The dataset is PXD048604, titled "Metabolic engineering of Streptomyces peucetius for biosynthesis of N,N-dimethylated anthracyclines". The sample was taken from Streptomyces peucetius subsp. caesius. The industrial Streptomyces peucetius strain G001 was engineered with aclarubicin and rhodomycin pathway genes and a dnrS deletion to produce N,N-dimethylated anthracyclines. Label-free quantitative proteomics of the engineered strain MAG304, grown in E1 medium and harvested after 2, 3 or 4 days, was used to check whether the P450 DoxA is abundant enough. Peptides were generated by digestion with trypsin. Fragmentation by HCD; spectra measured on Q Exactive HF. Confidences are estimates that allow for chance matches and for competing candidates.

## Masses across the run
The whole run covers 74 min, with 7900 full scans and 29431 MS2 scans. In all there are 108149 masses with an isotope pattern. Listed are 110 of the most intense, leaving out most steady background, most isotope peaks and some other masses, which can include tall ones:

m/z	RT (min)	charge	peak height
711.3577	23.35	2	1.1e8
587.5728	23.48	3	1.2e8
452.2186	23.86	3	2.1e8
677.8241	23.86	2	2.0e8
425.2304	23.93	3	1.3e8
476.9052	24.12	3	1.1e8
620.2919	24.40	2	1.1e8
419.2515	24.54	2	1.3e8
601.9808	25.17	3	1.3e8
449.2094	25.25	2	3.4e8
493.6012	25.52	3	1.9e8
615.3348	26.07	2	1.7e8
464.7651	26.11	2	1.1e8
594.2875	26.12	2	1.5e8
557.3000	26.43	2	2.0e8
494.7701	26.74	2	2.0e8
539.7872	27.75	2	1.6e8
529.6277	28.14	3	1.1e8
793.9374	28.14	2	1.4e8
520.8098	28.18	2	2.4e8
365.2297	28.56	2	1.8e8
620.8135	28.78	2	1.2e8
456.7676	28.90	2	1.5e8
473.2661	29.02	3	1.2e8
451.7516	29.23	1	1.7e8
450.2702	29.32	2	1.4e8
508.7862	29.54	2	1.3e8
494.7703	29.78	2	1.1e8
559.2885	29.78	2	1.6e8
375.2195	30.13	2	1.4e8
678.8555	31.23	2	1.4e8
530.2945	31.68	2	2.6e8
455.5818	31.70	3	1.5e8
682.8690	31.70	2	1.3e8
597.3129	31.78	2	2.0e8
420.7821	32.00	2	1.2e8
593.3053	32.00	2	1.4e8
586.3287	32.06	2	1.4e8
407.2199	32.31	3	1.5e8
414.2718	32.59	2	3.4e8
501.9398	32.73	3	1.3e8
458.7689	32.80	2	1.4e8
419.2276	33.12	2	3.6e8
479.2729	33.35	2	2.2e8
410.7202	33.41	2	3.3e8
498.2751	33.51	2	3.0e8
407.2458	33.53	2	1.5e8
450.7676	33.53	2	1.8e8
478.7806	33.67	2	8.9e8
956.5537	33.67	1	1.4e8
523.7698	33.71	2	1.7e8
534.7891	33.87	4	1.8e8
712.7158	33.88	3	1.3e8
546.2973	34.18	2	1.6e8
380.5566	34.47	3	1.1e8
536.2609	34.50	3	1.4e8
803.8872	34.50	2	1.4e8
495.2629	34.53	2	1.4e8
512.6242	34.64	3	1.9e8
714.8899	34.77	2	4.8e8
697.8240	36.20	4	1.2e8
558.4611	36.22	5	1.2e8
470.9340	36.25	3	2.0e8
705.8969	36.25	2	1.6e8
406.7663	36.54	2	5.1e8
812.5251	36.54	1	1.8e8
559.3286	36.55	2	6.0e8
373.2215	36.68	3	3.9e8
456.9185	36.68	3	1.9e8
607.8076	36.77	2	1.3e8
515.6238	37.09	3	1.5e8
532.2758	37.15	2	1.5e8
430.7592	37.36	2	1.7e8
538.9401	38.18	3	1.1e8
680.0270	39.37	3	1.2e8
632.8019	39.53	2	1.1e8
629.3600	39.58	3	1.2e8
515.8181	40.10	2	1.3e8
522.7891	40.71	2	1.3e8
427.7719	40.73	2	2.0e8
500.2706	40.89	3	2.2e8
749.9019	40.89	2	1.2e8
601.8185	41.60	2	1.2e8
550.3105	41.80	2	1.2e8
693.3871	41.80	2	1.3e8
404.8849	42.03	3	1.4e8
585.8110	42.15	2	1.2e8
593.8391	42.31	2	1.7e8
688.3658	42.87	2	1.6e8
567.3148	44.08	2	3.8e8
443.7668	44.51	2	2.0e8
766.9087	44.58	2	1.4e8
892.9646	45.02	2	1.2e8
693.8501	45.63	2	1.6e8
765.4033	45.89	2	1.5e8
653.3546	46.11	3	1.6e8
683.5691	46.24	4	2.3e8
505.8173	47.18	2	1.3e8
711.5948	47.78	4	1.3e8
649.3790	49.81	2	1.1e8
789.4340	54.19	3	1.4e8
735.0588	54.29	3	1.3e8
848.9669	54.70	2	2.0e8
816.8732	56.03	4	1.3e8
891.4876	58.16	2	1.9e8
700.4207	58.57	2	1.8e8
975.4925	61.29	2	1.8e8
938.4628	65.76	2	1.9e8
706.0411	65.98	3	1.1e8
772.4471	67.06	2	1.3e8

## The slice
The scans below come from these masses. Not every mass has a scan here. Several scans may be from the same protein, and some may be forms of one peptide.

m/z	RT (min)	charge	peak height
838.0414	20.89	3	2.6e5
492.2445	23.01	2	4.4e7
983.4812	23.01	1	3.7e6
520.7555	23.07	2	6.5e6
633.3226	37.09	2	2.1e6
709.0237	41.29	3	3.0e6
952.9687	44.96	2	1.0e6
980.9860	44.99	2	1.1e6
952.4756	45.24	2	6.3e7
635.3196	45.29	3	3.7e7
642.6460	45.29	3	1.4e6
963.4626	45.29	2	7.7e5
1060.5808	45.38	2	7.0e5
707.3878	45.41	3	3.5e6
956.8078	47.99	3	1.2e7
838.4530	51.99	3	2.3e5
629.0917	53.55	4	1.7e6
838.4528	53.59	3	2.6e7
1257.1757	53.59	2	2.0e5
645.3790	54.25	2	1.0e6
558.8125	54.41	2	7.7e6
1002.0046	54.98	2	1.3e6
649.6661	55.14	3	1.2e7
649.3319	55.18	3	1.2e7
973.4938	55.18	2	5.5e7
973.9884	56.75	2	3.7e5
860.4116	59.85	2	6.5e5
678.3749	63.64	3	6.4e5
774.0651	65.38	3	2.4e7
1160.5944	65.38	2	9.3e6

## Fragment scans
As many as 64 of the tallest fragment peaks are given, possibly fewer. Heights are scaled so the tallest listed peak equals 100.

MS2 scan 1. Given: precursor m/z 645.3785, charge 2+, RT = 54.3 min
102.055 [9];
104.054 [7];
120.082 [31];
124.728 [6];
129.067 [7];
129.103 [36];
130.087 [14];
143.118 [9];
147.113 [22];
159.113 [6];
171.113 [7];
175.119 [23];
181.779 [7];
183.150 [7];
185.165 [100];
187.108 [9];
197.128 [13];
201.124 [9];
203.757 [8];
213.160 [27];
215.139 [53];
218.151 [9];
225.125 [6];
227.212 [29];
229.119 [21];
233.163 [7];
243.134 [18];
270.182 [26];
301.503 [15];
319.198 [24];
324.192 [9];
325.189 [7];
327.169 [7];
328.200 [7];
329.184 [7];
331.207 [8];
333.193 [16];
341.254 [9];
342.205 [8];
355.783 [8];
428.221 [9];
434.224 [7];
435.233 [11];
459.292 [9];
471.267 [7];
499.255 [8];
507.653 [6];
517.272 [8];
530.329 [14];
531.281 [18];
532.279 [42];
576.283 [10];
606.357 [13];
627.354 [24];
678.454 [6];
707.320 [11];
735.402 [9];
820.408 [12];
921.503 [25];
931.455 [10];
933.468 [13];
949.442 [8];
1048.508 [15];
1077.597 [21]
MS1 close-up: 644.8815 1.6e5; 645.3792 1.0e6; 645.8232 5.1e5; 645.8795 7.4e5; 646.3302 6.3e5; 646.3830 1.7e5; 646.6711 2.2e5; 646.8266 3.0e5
Annotation:
mz,ion
102.055,E immonium
120.082,F immonium
129.103,y1-H2O
130.087,y1-NH3
147.113,y1
185.165,a2
201.124,y2-NH3
213.160,b2
218.151,y2
270.182,b3
328.200,y3-H2O
329.184,y3-NH3
459.292,y4
606.357,y5
735.402,y6
921.503,y8
1077.597,y10
Candidate peptides: {"LVGVSVEFLQAK": 0.99}
Protein: Cytokinin riboside 5'-monophosphate phosphoribohydrolase (OGH68_25930, A0ABY6IC32)
Probably co-isolated: EIVELMDQWK, 2+, precursor 645.82. Ions: b2 243.134, y2 333.193, b3 342.205, y5 707.320, y6 820.408, y7 949.442, y8 1048.508

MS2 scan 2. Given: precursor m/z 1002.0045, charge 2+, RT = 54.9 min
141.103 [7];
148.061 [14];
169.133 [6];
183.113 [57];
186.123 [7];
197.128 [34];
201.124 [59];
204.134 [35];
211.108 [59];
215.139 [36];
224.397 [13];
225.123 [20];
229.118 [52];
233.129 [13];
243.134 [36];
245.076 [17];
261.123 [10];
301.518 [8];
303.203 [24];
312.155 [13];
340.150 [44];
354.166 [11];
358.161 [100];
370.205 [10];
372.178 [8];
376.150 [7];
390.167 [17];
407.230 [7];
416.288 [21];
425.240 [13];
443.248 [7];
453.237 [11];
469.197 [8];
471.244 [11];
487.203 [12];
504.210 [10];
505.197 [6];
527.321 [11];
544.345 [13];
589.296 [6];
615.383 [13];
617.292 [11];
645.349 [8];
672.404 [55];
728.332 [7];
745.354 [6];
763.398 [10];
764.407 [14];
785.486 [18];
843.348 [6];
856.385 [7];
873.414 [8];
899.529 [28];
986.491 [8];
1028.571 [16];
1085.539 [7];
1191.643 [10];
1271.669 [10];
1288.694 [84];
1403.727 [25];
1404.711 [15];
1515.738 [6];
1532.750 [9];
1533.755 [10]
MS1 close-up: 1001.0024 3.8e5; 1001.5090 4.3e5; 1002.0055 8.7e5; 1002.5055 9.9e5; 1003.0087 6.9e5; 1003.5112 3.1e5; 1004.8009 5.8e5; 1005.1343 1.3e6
Annotation: none made
Candidate peptides: no confident match

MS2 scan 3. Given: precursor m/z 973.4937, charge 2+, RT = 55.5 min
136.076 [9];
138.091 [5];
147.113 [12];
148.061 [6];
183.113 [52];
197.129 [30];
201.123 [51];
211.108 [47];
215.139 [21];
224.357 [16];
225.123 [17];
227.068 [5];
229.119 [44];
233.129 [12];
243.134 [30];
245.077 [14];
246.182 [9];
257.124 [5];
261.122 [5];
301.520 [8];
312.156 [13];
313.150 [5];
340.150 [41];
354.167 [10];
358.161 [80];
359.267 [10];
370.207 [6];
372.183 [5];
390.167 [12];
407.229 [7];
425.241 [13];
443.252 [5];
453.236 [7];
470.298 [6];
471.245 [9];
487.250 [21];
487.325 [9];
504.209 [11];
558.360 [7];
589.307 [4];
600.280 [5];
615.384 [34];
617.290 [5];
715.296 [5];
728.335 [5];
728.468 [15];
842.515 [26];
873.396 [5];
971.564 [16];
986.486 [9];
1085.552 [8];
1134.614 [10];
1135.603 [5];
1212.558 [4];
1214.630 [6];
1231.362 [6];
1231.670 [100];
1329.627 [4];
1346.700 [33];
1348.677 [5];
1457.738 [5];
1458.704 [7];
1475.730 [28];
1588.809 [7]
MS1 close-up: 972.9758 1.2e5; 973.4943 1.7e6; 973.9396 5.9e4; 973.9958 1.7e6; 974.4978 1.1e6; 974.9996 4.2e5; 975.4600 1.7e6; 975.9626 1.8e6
Annotation:
mz,ion
136.076,Y immonium
147.113,y1
201.123,a2
211.108,b2-H2O
215.139,int. EI-CO
225.123,int. EI-H2O
227.068,int. ED-H2O
229.119,b2
233.129,int. PY-CO
243.134,int. EI
245.077,int. ED
246.182,y2
257.124,int. GAQ
261.122,int. PY
340.150,b3-H2O
358.161,b3
359.267,y3
370.207,int. LGAQ
390.167,int. PYE
443.252,a4
453.236,b4-H2O
470.298,y4-NH3
471.245,b4
487.325,y4
504.209,int. PYEN
558.360,y5
600.280,b5
615.384,y6
617.290,int. PYENL
728.468,y7
842.515,y8
971.564,y9
1134.614,y10
1214.630,y11-NH3
1231.670,y11
1346.700,y12
1457.738,y13-H2O
1458.704,y13-NH3
1475.730,y13
1588.809,y14
Candidate peptides: {"EVEIEDPYENLGAQLVK": 0.99}

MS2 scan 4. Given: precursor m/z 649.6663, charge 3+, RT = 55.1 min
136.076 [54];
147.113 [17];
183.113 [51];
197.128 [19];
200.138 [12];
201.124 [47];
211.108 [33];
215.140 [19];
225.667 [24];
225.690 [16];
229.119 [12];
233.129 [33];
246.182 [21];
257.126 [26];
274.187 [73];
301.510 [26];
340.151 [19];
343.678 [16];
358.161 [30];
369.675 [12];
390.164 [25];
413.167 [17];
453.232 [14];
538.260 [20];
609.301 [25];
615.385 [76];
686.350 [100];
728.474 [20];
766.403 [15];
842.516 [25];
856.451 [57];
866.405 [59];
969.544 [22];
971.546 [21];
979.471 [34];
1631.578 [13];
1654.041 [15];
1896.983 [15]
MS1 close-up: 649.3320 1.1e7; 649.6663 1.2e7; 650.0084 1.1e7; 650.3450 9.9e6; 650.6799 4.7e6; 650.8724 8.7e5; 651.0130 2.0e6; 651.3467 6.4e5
Annotation:
mz,ion
136.076,Y immonium
147.113,y1
201.124,a2
211.108,b2-H2O
229.119,b2
246.182,y2
257.126,int. GAQ
340.151,b3-H2O
358.161,b3
453.232,b4-H2O
615.385,y6
728.474,y7
842.516,y8
971.546,y9
Candidate peptides: {"EVEIEDPYENLGAQLVK via the M+1 peak": 0.99}

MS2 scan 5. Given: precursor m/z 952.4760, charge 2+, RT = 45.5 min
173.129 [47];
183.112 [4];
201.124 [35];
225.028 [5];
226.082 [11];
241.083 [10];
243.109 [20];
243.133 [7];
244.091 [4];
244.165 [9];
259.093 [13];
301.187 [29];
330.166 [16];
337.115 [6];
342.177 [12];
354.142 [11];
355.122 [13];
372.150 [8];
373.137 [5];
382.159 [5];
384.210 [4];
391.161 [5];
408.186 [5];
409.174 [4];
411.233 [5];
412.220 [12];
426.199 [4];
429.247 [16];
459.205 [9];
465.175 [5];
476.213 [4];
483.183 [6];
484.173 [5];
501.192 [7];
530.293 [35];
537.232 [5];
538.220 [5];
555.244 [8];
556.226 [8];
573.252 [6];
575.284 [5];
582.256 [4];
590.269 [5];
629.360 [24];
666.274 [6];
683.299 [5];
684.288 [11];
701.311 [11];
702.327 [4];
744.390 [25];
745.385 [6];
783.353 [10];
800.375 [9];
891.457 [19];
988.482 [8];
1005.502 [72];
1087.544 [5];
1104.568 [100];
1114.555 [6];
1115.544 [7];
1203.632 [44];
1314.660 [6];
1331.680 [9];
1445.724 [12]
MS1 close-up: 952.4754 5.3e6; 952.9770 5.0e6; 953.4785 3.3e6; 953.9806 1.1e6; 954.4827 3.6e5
Annotation:
mz,ion
173.129,a2
183.112,b2-H2O
201.124,b2
226.082,int. EN-H2O
241.083,int. EE-H2O
243.109,int. NQ
243.133,int. LE
244.091,int. EN
244.165,y2
259.093,int. EE
301.187,y3
330.166,b3
342.177,int. NQV
354.142,int. ENQ-H2O
355.122,int. EEN-H2O
372.150,int. ENQ
373.137,int. EEN
411.233,y4-H2O
412.220,y4-NH3
429.247,y4
459.205,b4
476.213,int. VNFD
501.192,int. EENQ
530.293,y5
555.244,b5-H2O
556.226,b5-NH3
573.252,b5
629.360,y6
683.299,b6-H2O
684.288,b6-NH3
701.311,b6
744.390,y7
783.353,b7-NH3
800.375,b7
891.457,y8
988.482,y9-NH3
1005.502,y9
1087.544,y10-NH3
1104.568,y10
1203.632,y11
1314.660,y12-NH3
1331.680,y12
1445.724,y13
Candidate peptides: {"SLEENQVVNFDVTQGPK": 0.99}
Protein: Cold-shock protein (OGH68_21120, A0ABY6ICN0)

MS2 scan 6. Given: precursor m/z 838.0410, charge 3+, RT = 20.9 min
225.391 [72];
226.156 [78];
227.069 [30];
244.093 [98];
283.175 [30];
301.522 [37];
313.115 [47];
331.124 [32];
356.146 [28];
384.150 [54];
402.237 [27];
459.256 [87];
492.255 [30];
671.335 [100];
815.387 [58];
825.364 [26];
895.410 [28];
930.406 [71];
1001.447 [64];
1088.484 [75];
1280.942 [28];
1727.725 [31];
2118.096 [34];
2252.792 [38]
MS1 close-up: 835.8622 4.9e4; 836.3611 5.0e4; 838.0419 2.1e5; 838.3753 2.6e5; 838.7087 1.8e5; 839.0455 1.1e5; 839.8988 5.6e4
Annotation:
mz,ion
226.156,int. PK
227.069,b2-NH3
244.093,b2
283.175,int. GPK
313.115,b3-H2O
331.124,b3
356.146,int. PEE
384.150,b4-H2O
402.237,y4
459.256,y5
671.335,y7
815.387,y9
930.406,y10
1001.447,y11
1088.484,y12
Candidate peptides: {"DQSAAGPKEGPEEQSADGSPDGPKGT": 0.90}

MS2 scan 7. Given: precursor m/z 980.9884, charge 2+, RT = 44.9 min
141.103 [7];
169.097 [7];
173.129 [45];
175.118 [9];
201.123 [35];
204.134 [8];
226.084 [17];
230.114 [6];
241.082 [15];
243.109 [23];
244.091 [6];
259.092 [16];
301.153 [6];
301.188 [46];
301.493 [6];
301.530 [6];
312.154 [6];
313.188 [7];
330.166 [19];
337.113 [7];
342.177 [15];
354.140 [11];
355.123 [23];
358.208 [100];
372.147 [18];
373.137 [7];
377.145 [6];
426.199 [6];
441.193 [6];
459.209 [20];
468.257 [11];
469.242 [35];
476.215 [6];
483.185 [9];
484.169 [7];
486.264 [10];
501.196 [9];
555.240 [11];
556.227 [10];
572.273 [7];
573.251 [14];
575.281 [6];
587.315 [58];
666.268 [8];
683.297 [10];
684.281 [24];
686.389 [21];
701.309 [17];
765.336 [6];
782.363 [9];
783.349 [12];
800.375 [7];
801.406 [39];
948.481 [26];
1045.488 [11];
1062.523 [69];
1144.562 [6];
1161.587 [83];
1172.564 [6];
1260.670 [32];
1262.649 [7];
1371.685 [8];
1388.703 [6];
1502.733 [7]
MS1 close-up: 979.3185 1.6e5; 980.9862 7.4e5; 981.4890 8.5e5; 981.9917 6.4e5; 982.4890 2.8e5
Annotation: none made
Candidate peptides: no reliable match

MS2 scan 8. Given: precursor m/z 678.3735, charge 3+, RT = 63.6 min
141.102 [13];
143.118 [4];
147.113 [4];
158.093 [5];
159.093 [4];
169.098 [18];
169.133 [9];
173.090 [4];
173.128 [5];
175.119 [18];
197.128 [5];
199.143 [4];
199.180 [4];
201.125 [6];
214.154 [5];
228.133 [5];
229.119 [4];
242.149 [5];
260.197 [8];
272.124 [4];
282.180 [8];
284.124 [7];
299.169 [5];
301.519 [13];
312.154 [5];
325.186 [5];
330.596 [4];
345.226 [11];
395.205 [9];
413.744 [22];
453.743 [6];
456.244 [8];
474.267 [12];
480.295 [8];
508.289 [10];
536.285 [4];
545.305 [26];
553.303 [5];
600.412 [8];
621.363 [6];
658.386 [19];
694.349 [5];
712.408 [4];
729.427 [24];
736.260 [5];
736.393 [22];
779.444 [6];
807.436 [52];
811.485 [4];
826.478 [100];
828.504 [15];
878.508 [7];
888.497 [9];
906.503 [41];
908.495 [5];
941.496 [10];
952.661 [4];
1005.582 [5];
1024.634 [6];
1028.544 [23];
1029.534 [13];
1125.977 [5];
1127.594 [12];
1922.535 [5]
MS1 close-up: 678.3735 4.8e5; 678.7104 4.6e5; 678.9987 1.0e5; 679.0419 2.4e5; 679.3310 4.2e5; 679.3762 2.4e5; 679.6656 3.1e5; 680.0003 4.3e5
Annotation:
mz,ion
141.102,int. PA-CO
158.093,y1-NH3
169.098,int. PA
173.128,a2
175.119,y1
199.143,int. VV
201.125,b2
229.119,int. LD
272.124,int. AEA
282.180,int. PAL
284.124,int. DPA
345.226,y3
395.205,b4
413.744,y8 2+
474.267,y4
480.295,a5
508.289,b5
545.305,y5
621.363,b6
658.386,y6
712.408,y7-NH3
729.427,y7
736.393,b7
779.444,a8
807.436,b8
826.478,y8
878.508,a9
888.497,b9-H2O
906.503,b9
908.495,y18-NH3 2+
941.496,y9
1005.582,b10
1028.544,y10
1127.594,y11
Candidate peptides: {"SLHGLLDAVVSDPALAEAVR": 0.99}

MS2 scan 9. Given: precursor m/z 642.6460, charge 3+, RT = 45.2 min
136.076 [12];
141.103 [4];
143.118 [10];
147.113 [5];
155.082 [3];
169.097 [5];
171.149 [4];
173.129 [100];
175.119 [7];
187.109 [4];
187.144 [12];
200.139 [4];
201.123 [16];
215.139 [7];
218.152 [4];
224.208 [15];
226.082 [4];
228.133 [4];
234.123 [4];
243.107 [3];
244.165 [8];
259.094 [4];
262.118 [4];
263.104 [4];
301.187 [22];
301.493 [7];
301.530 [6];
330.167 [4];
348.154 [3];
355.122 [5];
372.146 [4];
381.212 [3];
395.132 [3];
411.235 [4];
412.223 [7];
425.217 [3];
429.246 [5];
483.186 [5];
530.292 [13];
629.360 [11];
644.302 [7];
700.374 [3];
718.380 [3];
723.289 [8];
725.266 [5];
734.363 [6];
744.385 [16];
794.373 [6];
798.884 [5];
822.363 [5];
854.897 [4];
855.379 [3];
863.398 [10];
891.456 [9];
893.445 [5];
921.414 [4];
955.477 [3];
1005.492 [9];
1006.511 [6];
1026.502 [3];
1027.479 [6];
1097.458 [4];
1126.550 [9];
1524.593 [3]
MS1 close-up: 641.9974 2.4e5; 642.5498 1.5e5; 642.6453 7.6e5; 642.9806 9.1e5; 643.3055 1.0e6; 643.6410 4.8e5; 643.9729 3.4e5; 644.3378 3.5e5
Against scan 5, the neutral mass is about 21.98 Da heavier. Recurring here: that scan's y2, y3, y4, y5, y6, y7, y8 and y9. Shifted by that mass: scan 5's b6 to 723.289, b7 to 822.363.
Annotation:
mz,ion
147.113,y1
155.082,int. GP
173.129,a2
200.139,int. QV-CO
201.123,b2
228.133,int. QV
234.123,int. NF-CO
243.107,int. NQ
244.165,y2
262.118,int. NF
263.104,int. FD
301.187,y3
330.167,b3
411.235,y4-H2O
412.223,y4-NH3
429.246,y4
530.292,y5
629.360,y6
723.289,b6
744.385,y7
798.884,y14 2+
822.363,b7
854.897,y15-NH3 2+
863.398,y15 2+
891.456,y8
1005.492,y9
Candidate peptides: {"SLEENQVVNFDVTQGPK plus a sodium ion in place of a proton (+21.982 Da), site not determined": 0.90}
Protein: Cold-shock protein (OGH68_21120, A0ABY6ICN0)

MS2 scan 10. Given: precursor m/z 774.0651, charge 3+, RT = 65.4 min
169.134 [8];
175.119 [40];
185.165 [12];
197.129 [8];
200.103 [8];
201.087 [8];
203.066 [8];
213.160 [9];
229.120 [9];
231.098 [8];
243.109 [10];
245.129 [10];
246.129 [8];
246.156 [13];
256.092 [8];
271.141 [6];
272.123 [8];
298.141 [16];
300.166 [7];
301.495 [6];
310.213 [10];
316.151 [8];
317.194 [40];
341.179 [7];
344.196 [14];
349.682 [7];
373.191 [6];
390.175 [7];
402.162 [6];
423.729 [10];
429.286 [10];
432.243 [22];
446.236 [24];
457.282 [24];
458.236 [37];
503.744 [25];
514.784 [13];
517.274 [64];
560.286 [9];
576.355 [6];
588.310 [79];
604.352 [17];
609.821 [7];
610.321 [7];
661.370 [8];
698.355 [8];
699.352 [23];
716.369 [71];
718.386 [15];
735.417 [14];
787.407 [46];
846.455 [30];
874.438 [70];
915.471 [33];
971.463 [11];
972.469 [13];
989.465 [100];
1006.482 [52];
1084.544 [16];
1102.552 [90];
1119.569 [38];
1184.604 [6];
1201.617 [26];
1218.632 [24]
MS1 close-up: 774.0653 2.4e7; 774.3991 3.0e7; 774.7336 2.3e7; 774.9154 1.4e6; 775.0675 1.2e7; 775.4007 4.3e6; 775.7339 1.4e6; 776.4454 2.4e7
Annotation:
mz,ion
169.134,int. PV-CO
175.119,y1
185.165,int. VL-CO
197.129,int. PV
200.103,int. AQ
201.087,int. AE
203.066,int. DS
213.160,int. VL
229.120,int. LD
243.109,int. GGQ
245.129,b2
246.156,y2
271.141,int. AQA
272.123,int. AAE
298.141,int. LDS-H2O
300.166,y3-NH3
310.213,int. PVL
316.151,int. LDS
317.194,y3
344.196,b3
349.682,y7-H2O 2+
373.191,int. C(cam)LV
390.175,int. FGGQ
402.162,int. DSAQ
429.286,a4
446.236,y4
457.282,b4
517.274,y5
576.355,a5
588.310,y6
604.352,b5
661.370,b6
698.355,y7-H2O
716.369,y7
718.386,b7
787.407,y8
846.455,b8
874.438,y9
971.463,y10-H2O
972.469,y10-H2O M+1
989.465,y10
1006.482,b9
1084.544,y11-H2O
1102.552,y11
1119.569,b10
1201.617,y12
1218.632,b11
Candidate peptides: {"FPVLFGGQC(cam)LVLDSAQAAEAAR": 0.95}

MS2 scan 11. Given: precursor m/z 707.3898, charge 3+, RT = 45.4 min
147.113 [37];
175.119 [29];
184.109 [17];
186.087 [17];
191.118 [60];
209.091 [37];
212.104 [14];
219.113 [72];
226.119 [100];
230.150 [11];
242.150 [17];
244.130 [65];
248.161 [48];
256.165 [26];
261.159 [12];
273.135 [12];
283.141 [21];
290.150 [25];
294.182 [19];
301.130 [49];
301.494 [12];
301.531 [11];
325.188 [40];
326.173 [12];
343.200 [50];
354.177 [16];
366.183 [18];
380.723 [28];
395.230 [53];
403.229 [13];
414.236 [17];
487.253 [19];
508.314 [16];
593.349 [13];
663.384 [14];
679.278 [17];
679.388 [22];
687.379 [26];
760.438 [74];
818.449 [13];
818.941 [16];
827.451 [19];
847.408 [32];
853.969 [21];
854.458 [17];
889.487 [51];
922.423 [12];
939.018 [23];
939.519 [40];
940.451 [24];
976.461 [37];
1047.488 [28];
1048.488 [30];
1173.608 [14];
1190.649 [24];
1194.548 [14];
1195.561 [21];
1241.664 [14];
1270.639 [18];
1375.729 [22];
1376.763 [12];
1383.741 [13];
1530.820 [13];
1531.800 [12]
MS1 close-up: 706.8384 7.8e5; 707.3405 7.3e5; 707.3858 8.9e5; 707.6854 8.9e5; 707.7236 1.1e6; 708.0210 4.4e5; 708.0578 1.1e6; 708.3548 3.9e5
Annotation:
mz,ion
147.113,y1
226.119,b2-H2O
230.150,y2-H2O
242.150,int. VAA
244.130,b2
248.161,y2
283.141,int. NAP
290.150,int. AAF
325.188,b3-H2O
326.173,b3-NH3
343.200,b3
395.230,y3
414.236,b4
508.314,y4
818.449,y14 2+
853.969,y15 2+
854.458,b16-H2O 2+
889.487,y16 2+
939.018,y17 2+
939.519,y17 2+ M+1
1190.649,y10
1375.729,y12
Candidate peptides: {"DKVAAFINAPSRNEVIFTK": 0.99}

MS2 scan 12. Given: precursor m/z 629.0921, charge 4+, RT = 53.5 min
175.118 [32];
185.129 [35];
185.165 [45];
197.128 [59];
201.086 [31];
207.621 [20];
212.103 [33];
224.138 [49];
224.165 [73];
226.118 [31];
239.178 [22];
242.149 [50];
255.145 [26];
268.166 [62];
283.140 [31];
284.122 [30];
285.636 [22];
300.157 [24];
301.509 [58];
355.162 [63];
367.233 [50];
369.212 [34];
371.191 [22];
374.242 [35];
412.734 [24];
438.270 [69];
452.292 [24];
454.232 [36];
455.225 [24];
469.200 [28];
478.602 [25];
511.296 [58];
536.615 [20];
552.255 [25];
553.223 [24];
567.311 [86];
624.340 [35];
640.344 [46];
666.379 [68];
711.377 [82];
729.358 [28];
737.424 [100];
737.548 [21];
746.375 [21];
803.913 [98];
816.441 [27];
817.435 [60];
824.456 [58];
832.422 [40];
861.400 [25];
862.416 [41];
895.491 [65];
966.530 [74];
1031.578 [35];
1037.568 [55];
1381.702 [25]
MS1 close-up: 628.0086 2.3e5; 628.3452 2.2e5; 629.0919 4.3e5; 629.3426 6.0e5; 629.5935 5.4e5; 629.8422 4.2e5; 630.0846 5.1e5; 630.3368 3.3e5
Annotation:
mz,ion
185.129,int. AL
197.128,int. PV
201.086,int. AE
212.103,int. GPG
226.118,int. PGA
242.149,int. AVA
268.166,int. PVA
283.140,int. GPGA
284.122,int. GEP
300.157,b3
355.162,int. PGAE
367.233,int. PVAV
374.242,y4
412.734,y8 2+
438.270,int. PVAVA
469.200,int. PGAEN
511.296,y5
567.311,b6
640.344,y6
666.379,b7
711.377,y7
737.424,b8
746.375,y16-H2O 2+
803.913,y17 2+
824.456,y8
832.422,y18 2+
895.491,y9
966.530,y10
1037.568,y11
1381.702,y14
Candidate peptides: {"IGEPVAVALGPGAENTAAALAEHGAVK": 0.99}

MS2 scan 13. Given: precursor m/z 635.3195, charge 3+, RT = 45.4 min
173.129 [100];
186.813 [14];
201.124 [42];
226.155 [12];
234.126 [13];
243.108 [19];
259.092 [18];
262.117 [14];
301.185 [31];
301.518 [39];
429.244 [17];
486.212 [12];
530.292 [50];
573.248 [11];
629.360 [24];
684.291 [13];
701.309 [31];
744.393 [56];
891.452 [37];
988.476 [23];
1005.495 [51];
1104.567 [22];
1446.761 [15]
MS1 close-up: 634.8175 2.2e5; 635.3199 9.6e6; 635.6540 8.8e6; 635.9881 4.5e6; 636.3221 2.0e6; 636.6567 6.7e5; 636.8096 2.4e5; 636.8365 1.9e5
Same neutral mass as scan 5, at another charge and at about the same time. The peaks in common include scan 5's y3, y4, y5, y6, y7, y8, y9 and y10.
Annotation:
mz,ion
173.129,a2
201.124,b2
226.155,y2-H2O
243.108,int. NQ
259.092,int. EE
262.117,int. NF
301.185,y3
429.244,y4
530.292,y5
573.248,b5
629.360,y6
684.291,b6-NH3
701.309,b6
744.393,y7
891.452,y8
988.476,y9-NH3
1005.495,y9
1104.567,y10
Candidate peptides: {"SLEENQVVNFDVTQGPK": 0.99}
Protein: Cold-shock protein (OGH68_21120, A0ABY6ICN0)

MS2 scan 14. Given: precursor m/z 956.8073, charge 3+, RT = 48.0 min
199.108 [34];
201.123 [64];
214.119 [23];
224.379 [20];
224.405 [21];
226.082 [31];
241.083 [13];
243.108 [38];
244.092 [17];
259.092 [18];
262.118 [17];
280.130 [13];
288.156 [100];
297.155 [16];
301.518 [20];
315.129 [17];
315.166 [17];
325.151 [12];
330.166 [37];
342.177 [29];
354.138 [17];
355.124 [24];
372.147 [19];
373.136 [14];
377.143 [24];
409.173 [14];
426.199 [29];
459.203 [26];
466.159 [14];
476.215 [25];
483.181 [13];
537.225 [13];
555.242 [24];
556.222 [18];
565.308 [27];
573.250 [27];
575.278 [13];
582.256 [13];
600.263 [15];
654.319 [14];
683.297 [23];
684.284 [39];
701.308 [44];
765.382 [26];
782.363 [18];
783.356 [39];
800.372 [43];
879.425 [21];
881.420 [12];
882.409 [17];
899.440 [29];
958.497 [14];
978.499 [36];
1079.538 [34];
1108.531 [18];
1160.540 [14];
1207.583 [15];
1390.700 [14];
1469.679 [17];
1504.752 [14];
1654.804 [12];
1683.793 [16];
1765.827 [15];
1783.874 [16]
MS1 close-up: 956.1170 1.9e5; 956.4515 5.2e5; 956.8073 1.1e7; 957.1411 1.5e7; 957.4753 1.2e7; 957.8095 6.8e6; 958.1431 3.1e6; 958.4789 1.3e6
Compared with scan 5, this peptide measures about 964.46 Da heavier. Shared peaks include that scan's b2, b3, b4, b5, b6 and b7.
Annotation:
mz,ion
201.123,b2
288.156,y3
297.155,int. PQA
315.129,int. AEN
315.166,int. NVT
330.166,b3
342.177,int. NQV
354.138,int. ENQ-H2O
355.124,int. EEN-H2O
372.147,int. ENQ
373.136,int. EEN
377.143,int. NFD
426.199,int. PQAE
459.203,b4
476.215,int. VNFD
555.242,b5-H2O
556.222,b5-NH3
573.250,b5
683.297,b6-H2O
684.284,b6-NH3
701.308,b6
782.363,b7-H2O
783.356,b7-NH3
800.372,b7
881.420,b8-H2O
882.409,b8-NH3
899.440,b8
1160.540,b10
Candidate peptides: {"SLEENQVVNFDVTQGPKGPQAENVTPA": 0.90}
Protein: Cold-shock protein (OGH68_21120, A0ABY6ICN0)

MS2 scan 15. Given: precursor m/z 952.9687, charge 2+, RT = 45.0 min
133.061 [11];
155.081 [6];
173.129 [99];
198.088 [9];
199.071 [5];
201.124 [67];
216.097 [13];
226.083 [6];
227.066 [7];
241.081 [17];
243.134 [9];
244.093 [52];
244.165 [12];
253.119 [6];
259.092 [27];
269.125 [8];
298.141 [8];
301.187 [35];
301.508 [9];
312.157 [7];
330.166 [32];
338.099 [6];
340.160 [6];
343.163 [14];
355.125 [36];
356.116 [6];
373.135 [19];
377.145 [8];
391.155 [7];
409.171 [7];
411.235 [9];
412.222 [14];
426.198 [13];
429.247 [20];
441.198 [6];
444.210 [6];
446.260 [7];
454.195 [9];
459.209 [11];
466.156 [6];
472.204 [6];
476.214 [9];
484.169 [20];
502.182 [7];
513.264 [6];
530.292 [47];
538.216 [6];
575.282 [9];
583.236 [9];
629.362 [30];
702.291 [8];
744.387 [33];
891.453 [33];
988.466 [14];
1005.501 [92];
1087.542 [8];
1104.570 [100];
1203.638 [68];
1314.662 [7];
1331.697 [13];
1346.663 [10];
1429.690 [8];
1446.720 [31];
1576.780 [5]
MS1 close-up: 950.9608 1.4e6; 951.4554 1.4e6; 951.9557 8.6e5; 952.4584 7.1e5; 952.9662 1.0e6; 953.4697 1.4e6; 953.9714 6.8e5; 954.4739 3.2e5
Relative to scan 5, the neutral mass is about 0.99 Da heavier. The peaks in common include scan 5's y5, y6, y7, y8, y9, y10, y11 and y12. Shifted by that mass: that scan's b6 to 702.291, y13 to 1446.720.
Annotation:
mz,ion
155.081,int. GP
173.129,a2
201.124,b2
216.097,int. N(deam)Q-CO
241.081,int. EE-H2O
243.134,int. LE
244.093,int. N(deam)Q
244.165,y2
259.092,int. EE
301.187,y3
312.157,b3-H2O
330.166,b3
343.163,int. N(deam)QV
355.125,int. EN(deam)Q-H2O
373.135,int. EN(deam)Q
377.145,int. NFD
411.235,y4-H2O
412.222,y4-NH3
429.247,y4
441.198,b4-H2O
444.210,int. DVTQ
459.209,b4
472.204,int. EN(deam)QV
476.214,int. VNFD
502.182,int. EEN(deam)Q
513.264,y5-NH3
530.292,y5
629.362,y6
702.291,b6
744.387,y7
891.453,y8
988.466,y9-NH3
1005.501,y9
1087.542,y10-NH3
1104.570,y10
1203.638,y11
1314.662,y12-NH3
1331.697,y12
1429.690,y13-NH3
1446.720,y13
Candidate peptides: {"SLEEN(deam)QVVNFDVTQGPK": 0.98}
Protein: Cold-shock protein (OGH68_21120, A0ABY6ICN0)

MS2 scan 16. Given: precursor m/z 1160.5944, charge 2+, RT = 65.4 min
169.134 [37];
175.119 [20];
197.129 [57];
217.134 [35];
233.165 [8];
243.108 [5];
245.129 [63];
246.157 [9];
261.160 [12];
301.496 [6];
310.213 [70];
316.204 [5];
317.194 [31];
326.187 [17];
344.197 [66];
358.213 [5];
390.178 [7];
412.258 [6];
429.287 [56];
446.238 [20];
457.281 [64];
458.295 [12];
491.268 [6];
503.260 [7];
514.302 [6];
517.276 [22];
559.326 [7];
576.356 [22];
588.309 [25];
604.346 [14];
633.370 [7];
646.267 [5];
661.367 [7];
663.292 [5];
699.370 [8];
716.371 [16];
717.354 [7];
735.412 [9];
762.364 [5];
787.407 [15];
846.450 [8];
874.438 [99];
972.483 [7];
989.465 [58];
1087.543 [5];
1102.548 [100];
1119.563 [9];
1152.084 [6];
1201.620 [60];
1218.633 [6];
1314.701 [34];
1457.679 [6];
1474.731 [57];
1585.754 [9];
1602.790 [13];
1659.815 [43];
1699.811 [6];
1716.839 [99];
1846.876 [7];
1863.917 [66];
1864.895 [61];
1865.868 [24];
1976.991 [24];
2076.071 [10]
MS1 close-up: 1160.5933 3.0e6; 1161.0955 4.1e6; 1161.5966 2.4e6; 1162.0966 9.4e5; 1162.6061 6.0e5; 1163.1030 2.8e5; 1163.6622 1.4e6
Same neutral mass as scan 10, in a different charge state and at about the same time. Recurring here: scan 10's y5, y6, y7, y8, y9, y10, y11 and y12.
Annotation:
mz,ion
169.134,int. PV-CO
175.119,y1
197.129,int. PV
217.134,a2
233.165,int. LF-CO
243.108,int. GGQ
245.129,b2
246.157,y2
261.160,int. LF
310.213,int. PVL
316.204,a3
317.194,y3
326.187,b3-H2O
344.197,b3
390.178,int. FGGQ
429.287,a4
446.238,y4
457.281,b4
514.302,int. PVLFG
517.276,y5
576.356,a5
588.309,y6
604.346,b5
661.367,b6
716.371,y7
787.407,y8
846.450,b8
874.438,y9
989.465,y10
1102.548,y11
1119.563,b10
1152.084,parent-NH3 2+
1201.620,y12
1218.633,b11
1314.701,y13
1474.731,y14
1585.754,y15-NH3
1602.790,y15
1659.815,y16
1699.811,y17-NH3
1716.839,y17
1846.876,y18-NH3
1863.917,y18
1976.991,y19
2076.071,y20
Candidate peptides: {"FPVLFGGQC(cam)LVLDSAQAAEAAR": 0.99}

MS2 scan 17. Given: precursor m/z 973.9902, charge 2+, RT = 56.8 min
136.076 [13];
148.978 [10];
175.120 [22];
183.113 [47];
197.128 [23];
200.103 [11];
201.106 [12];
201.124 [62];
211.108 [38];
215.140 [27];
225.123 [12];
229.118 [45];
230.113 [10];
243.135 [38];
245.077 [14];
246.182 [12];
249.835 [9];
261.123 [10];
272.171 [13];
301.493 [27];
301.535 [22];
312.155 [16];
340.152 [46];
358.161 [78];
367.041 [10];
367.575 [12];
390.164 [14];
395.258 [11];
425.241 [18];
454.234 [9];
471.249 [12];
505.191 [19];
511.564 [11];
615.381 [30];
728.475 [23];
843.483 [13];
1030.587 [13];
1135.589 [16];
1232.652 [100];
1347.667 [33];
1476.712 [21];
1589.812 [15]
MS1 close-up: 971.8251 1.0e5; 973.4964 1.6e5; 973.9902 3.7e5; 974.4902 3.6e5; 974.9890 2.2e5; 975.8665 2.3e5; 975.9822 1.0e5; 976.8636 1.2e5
Against scan 3, this peptide measures about 0.99 Da heavier. Shared peaks include that scan's b2, b3, b4, y2, y6 and y7. Moved by the same mass: that scan's y10 to 1135.589, y11 to 1232.652, y12 to 1347.667, y13 to 1476.712, y14 to 1589.812.
Annotation:
mz,ion
136.076,Y immonium
200.103,int. AQ
201.124,a2
211.108,b2-H2O
215.140,int. EI-CO
225.123,int. EI-H2O
229.118,b2
243.135,int. EI
245.077,int. ED
246.182,y2
261.123,int. PY
340.152,b3-H2O
358.161,b3
390.164,int. PYE
471.249,b4
505.191,int. EDPY
615.381,y6
728.475,y7
843.483,y8
1135.589,y10
1232.652,y11
1347.667,y12
1476.712,y13
1589.812,y14
Candidate peptides: {"EVEIEDPYEN(deam)LGAQLVK": 0.99}

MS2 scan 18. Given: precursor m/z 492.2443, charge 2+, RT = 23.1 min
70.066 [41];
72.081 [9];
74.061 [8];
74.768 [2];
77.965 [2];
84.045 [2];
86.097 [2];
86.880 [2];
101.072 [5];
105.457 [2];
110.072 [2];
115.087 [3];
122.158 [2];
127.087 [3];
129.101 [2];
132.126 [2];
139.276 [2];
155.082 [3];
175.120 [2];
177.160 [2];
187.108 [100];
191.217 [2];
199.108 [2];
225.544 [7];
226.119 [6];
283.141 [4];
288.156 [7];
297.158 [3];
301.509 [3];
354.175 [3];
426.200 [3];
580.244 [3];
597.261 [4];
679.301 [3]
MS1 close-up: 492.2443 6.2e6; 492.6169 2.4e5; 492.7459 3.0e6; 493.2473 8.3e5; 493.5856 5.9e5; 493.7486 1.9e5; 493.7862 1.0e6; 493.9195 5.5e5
Annotation:
mz,ion
70.066,P immonium
72.081,V immonium
74.061,T immonium
84.045,E-H2O immonium
101.072,Q immonium
127.087,a2
155.082,b2
187.108,y2
199.108,int. TP
226.119,int. PQ
283.141,b3
288.156,y3
297.158,int. PQA
354.175,b4
426.200,int. PQAE
597.261,b6
679.301,b7-NH3
Candidate peptides: {"GPQAENVTPA": 0.99}
Protein: Cold-shock protein (OGH68_21120, A0ABY6ICN0)

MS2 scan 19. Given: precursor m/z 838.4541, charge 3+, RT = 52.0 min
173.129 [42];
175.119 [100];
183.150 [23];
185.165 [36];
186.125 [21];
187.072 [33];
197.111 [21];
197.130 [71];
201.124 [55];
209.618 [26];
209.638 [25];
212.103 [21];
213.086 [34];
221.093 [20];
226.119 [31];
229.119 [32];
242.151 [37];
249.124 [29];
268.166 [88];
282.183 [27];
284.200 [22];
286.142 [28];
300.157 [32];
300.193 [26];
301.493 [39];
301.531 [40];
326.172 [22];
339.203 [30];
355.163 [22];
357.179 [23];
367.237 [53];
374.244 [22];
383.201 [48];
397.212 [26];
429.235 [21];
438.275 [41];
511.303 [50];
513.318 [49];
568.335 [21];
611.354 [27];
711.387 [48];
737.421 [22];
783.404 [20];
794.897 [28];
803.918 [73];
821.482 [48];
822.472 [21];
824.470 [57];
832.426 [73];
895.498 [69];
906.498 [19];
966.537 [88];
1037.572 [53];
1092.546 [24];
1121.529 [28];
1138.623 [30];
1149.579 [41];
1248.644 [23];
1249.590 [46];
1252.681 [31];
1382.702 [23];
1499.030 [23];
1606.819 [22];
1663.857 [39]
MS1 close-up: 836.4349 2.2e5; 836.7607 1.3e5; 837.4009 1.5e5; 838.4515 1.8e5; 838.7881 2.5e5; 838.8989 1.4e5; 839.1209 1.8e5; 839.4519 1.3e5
Same neutral mass as scan 12, in a different charge state. Recurring here: that scan's y5, y7, y8, y9, y10, y11, y17 2+ and y18 2+.
Annotation:
mz,ion
212.103,int. GPG
226.119,int. PGA
242.151,int. AVA
268.166,int. PVA
284.200,int. VAL
300.157,b3
300.193,y3-NH3
326.172,int. EPV
339.203,int. ALGP
355.163,int. PGAE
367.237,int. PVAV
374.244,y4
397.212,b4
438.275,int. PVAVA
511.303,y5
711.387,y7
737.421,b8
794.897,y17-H2O 2+
803.918,y17 2+
824.470,y8
832.426,y18 2+
895.498,y9
966.537,y10
1037.572,y11
1138.623,y12
1252.681,y13
1606.819,y17
1663.857,y18
Candidate peptides: {"IGEPVAVALGPGAENTAAALAEHGAVK": 0.99}

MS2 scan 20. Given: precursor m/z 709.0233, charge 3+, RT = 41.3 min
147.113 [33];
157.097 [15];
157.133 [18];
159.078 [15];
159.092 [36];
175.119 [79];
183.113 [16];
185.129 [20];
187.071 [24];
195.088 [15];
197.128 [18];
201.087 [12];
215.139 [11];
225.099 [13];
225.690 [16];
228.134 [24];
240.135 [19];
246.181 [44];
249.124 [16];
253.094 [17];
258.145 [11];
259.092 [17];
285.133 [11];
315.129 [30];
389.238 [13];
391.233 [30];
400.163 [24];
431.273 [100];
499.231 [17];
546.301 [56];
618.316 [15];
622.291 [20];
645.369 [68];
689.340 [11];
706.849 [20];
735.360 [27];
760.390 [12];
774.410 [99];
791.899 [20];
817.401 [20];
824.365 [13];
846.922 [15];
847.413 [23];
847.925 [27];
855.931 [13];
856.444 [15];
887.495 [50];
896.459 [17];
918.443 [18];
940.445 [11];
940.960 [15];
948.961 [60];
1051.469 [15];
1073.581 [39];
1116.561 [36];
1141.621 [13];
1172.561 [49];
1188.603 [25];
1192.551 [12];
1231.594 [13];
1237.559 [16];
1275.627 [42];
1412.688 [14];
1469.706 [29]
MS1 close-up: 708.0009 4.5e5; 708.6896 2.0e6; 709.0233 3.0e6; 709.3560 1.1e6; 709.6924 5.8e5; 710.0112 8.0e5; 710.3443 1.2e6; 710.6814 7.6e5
Annotation:
mz,ion
157.097,int. GV
159.078,int. GE-CO
159.092,W immonium
175.119,y1
187.071,int. GE
195.088,int. GH
225.099,int. HS
228.134,b3
315.129,int. GEQ
431.273,y3
546.301,y4
645.369,y5
706.849,y11 2+
735.360,y12 2+
774.410,y6
791.899,y13 2+
846.922,y14-H2O 2+
847.413,y14-NH3 2+
855.931,y14 2+
887.495,y7
918.443,b10-H2O
940.445,y16-NH3 2+
948.961,y16 2+
1051.469,b11
1073.581,y8
1188.603,y9
1237.559,b12
1275.627,y10
1412.688,y11
1469.706,y12
Candidate peptides: {"AGVGEQLGHSDWLEVDQKR via the M+1 peak": 0.99}

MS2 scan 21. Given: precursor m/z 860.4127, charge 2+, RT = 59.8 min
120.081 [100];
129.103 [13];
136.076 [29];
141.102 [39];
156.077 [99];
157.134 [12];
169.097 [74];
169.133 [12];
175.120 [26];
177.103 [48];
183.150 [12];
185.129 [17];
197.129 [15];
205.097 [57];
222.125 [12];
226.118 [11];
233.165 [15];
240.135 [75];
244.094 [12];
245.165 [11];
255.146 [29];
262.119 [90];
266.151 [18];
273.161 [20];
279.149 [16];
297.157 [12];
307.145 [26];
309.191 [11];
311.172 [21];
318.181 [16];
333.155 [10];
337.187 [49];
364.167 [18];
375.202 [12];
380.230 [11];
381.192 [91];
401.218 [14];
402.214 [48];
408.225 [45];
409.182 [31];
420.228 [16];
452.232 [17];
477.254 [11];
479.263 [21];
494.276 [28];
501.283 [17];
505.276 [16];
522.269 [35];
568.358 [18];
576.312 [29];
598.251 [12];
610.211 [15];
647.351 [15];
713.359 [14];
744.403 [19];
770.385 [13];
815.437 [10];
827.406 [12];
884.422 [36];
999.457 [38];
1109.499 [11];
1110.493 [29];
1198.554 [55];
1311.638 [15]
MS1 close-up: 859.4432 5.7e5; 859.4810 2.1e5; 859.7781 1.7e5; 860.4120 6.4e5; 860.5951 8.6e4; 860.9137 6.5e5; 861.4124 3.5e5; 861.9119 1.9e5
Annotation:
mz,ion
120.081,F immonium
156.077,y1
157.134,int. IA-CO
177.103,a2
185.129,int. IA
205.097,b2
244.094,int. QD
255.146,y2
262.119,b3
318.181,int. GFI
402.214,y3
494.276,a5
501.283,y4
522.269,b5
713.359,y6
770.385,y7
827.406,y8
884.422,y9
999.457,y10
1109.499,y11-H2O
1110.493,y11-NH3
1198.554,y12
1311.638,y13
Candidate peptides: {"GFGFIAQDGGGPDVFVH": 0.99}
Protein: Cold-shock protein (OGH68_21120, A0ABY6ICN0)

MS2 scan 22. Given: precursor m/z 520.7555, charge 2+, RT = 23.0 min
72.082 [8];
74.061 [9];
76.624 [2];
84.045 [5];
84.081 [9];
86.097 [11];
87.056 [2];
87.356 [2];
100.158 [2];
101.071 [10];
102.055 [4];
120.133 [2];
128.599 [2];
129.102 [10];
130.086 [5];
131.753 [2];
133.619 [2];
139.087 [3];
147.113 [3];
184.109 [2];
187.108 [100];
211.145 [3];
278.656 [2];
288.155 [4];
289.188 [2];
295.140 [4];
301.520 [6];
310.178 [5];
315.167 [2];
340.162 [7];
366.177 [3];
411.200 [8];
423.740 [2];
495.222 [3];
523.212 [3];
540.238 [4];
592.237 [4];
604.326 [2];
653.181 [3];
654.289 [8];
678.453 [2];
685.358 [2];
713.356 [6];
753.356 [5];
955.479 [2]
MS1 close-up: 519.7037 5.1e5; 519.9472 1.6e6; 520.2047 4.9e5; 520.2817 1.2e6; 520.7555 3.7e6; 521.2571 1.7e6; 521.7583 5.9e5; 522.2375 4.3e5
Relative to scan 18, this peptide measures about 57.02 Da heavier. Recurring here: that scan's y2 and y3. Moved by the same mass: that scan's b3 to 340.162, b4 to 411.200, b6 to 654.289.
Annotation:
mz,ion
72.082,V immonium
74.061,T immonium
84.045,E-H2O immonium
87.056,a1
101.071,Q immonium
102.055,E immonium
184.109,a2
187.108,y2
288.155,y3
315.167,int. NVT
340.162,b3
411.200,b4
523.212,b5-NH3
540.238,b5
654.289,b6
753.356,b7
Candidate peptides: {"(cam)-GPQAENVTPA": 0.75}
Protein: Cold-shock protein (OGH68_21120, A0ABY6ICN0), if the peptide is right

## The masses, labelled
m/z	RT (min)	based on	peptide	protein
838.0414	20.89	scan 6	DQSAAGPKEGPEEQSADGSPDGPKGT	-
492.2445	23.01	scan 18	GPQAENVTPA	Cold-shock protein (A0ABY6ICN0)
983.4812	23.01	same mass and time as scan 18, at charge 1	GPQAENVTPA	Cold-shock protein (A0ABY6ICN0)
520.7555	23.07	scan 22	(cam)-GPQAENVTPA (uncertain)	Cold-shock protein (A0ABY6ICN0), if the peptide is right
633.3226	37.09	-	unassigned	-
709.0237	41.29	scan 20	AGVGEQLGHSDWLEVDQKR via the M+1 peak	-
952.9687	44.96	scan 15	SLEEN(deam)QVVNFDVTQGPK	Cold-shock protein (A0ABY6ICN0)
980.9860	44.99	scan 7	unassigned	-
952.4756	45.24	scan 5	SLEENQVVNFDVTQGPK	Cold-shock protein (A0ABY6ICN0)
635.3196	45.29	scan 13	SLEENQVVNFDVTQGPK	Cold-shock protein (A0ABY6ICN0)
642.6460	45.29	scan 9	SLEENQVVNFDVTQGPK + a sodium ion in place of a proton (+21.982 Da) (site open)	Cold-shock protein (A0ABY6ICN0)
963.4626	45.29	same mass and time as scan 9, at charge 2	SLEENQVVNFDVTQGPK with a sodium ion in place of a proton (+21.982 Da) (unlocalised)	Cold-shock protein (A0ABY6ICN0)
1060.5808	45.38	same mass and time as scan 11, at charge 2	DKVAAFINAPSRNEVIFTK	-
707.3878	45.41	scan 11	DKVAAFINAPSRNEVIFTK	-
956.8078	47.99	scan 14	SLEENQVVNFDVTQGPKGPQAENVTPA	Cold-shock protein (A0ABY6ICN0)
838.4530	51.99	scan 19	IGEPVAVALGPGAENTAAALAEHGAVK	-
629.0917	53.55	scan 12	IGEPVAVALGPGAENTAAALAEHGAVK	-
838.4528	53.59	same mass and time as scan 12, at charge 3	IGEPVAVALGPGAENTAAALAEHGAVK	-
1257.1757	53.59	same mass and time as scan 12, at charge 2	IGEPVAVALGPGAENTAAALAEHGAVK	-
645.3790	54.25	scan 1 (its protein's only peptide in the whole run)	LVGVSVEFLQAK	Cytokinin riboside 5'-monophosphate phosphoribohydrolase (A0ABY6IC32) (rests on one peptide)
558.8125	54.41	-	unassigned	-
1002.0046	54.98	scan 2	unassigned	-
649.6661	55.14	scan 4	EVEIEDPYENLGAQLVK via the M+1 peak	-
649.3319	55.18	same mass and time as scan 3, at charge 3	EVEIEDPYENLGAQLVK	-
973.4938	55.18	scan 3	EVEIEDPYENLGAQLVK	-
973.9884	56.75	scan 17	EVEIEDPYEN(deam)LGAQLVK	-
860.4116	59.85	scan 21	GFGFIAQDGGGPDVFVH	Cold-shock protein (A0ABY6ICN0)
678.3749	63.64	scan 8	SLHGLLDAVVSDPALAEAVR	-
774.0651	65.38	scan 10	FPVLFGGQC(cam)LVLDSAQAAEAAR	-
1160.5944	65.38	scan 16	FPVLFGGQC(cam)LVLDSAQAAEAAR	-

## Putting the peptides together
- Scans 5, 9, 13, 14, 15, 18 and 21: 4 peptides of Cold-shock protein (OGH68_21120, A0ABY6ICN0). These scans cover residues 14-30 and 41-67 of its 67 residues. Scan 22 may belong here too.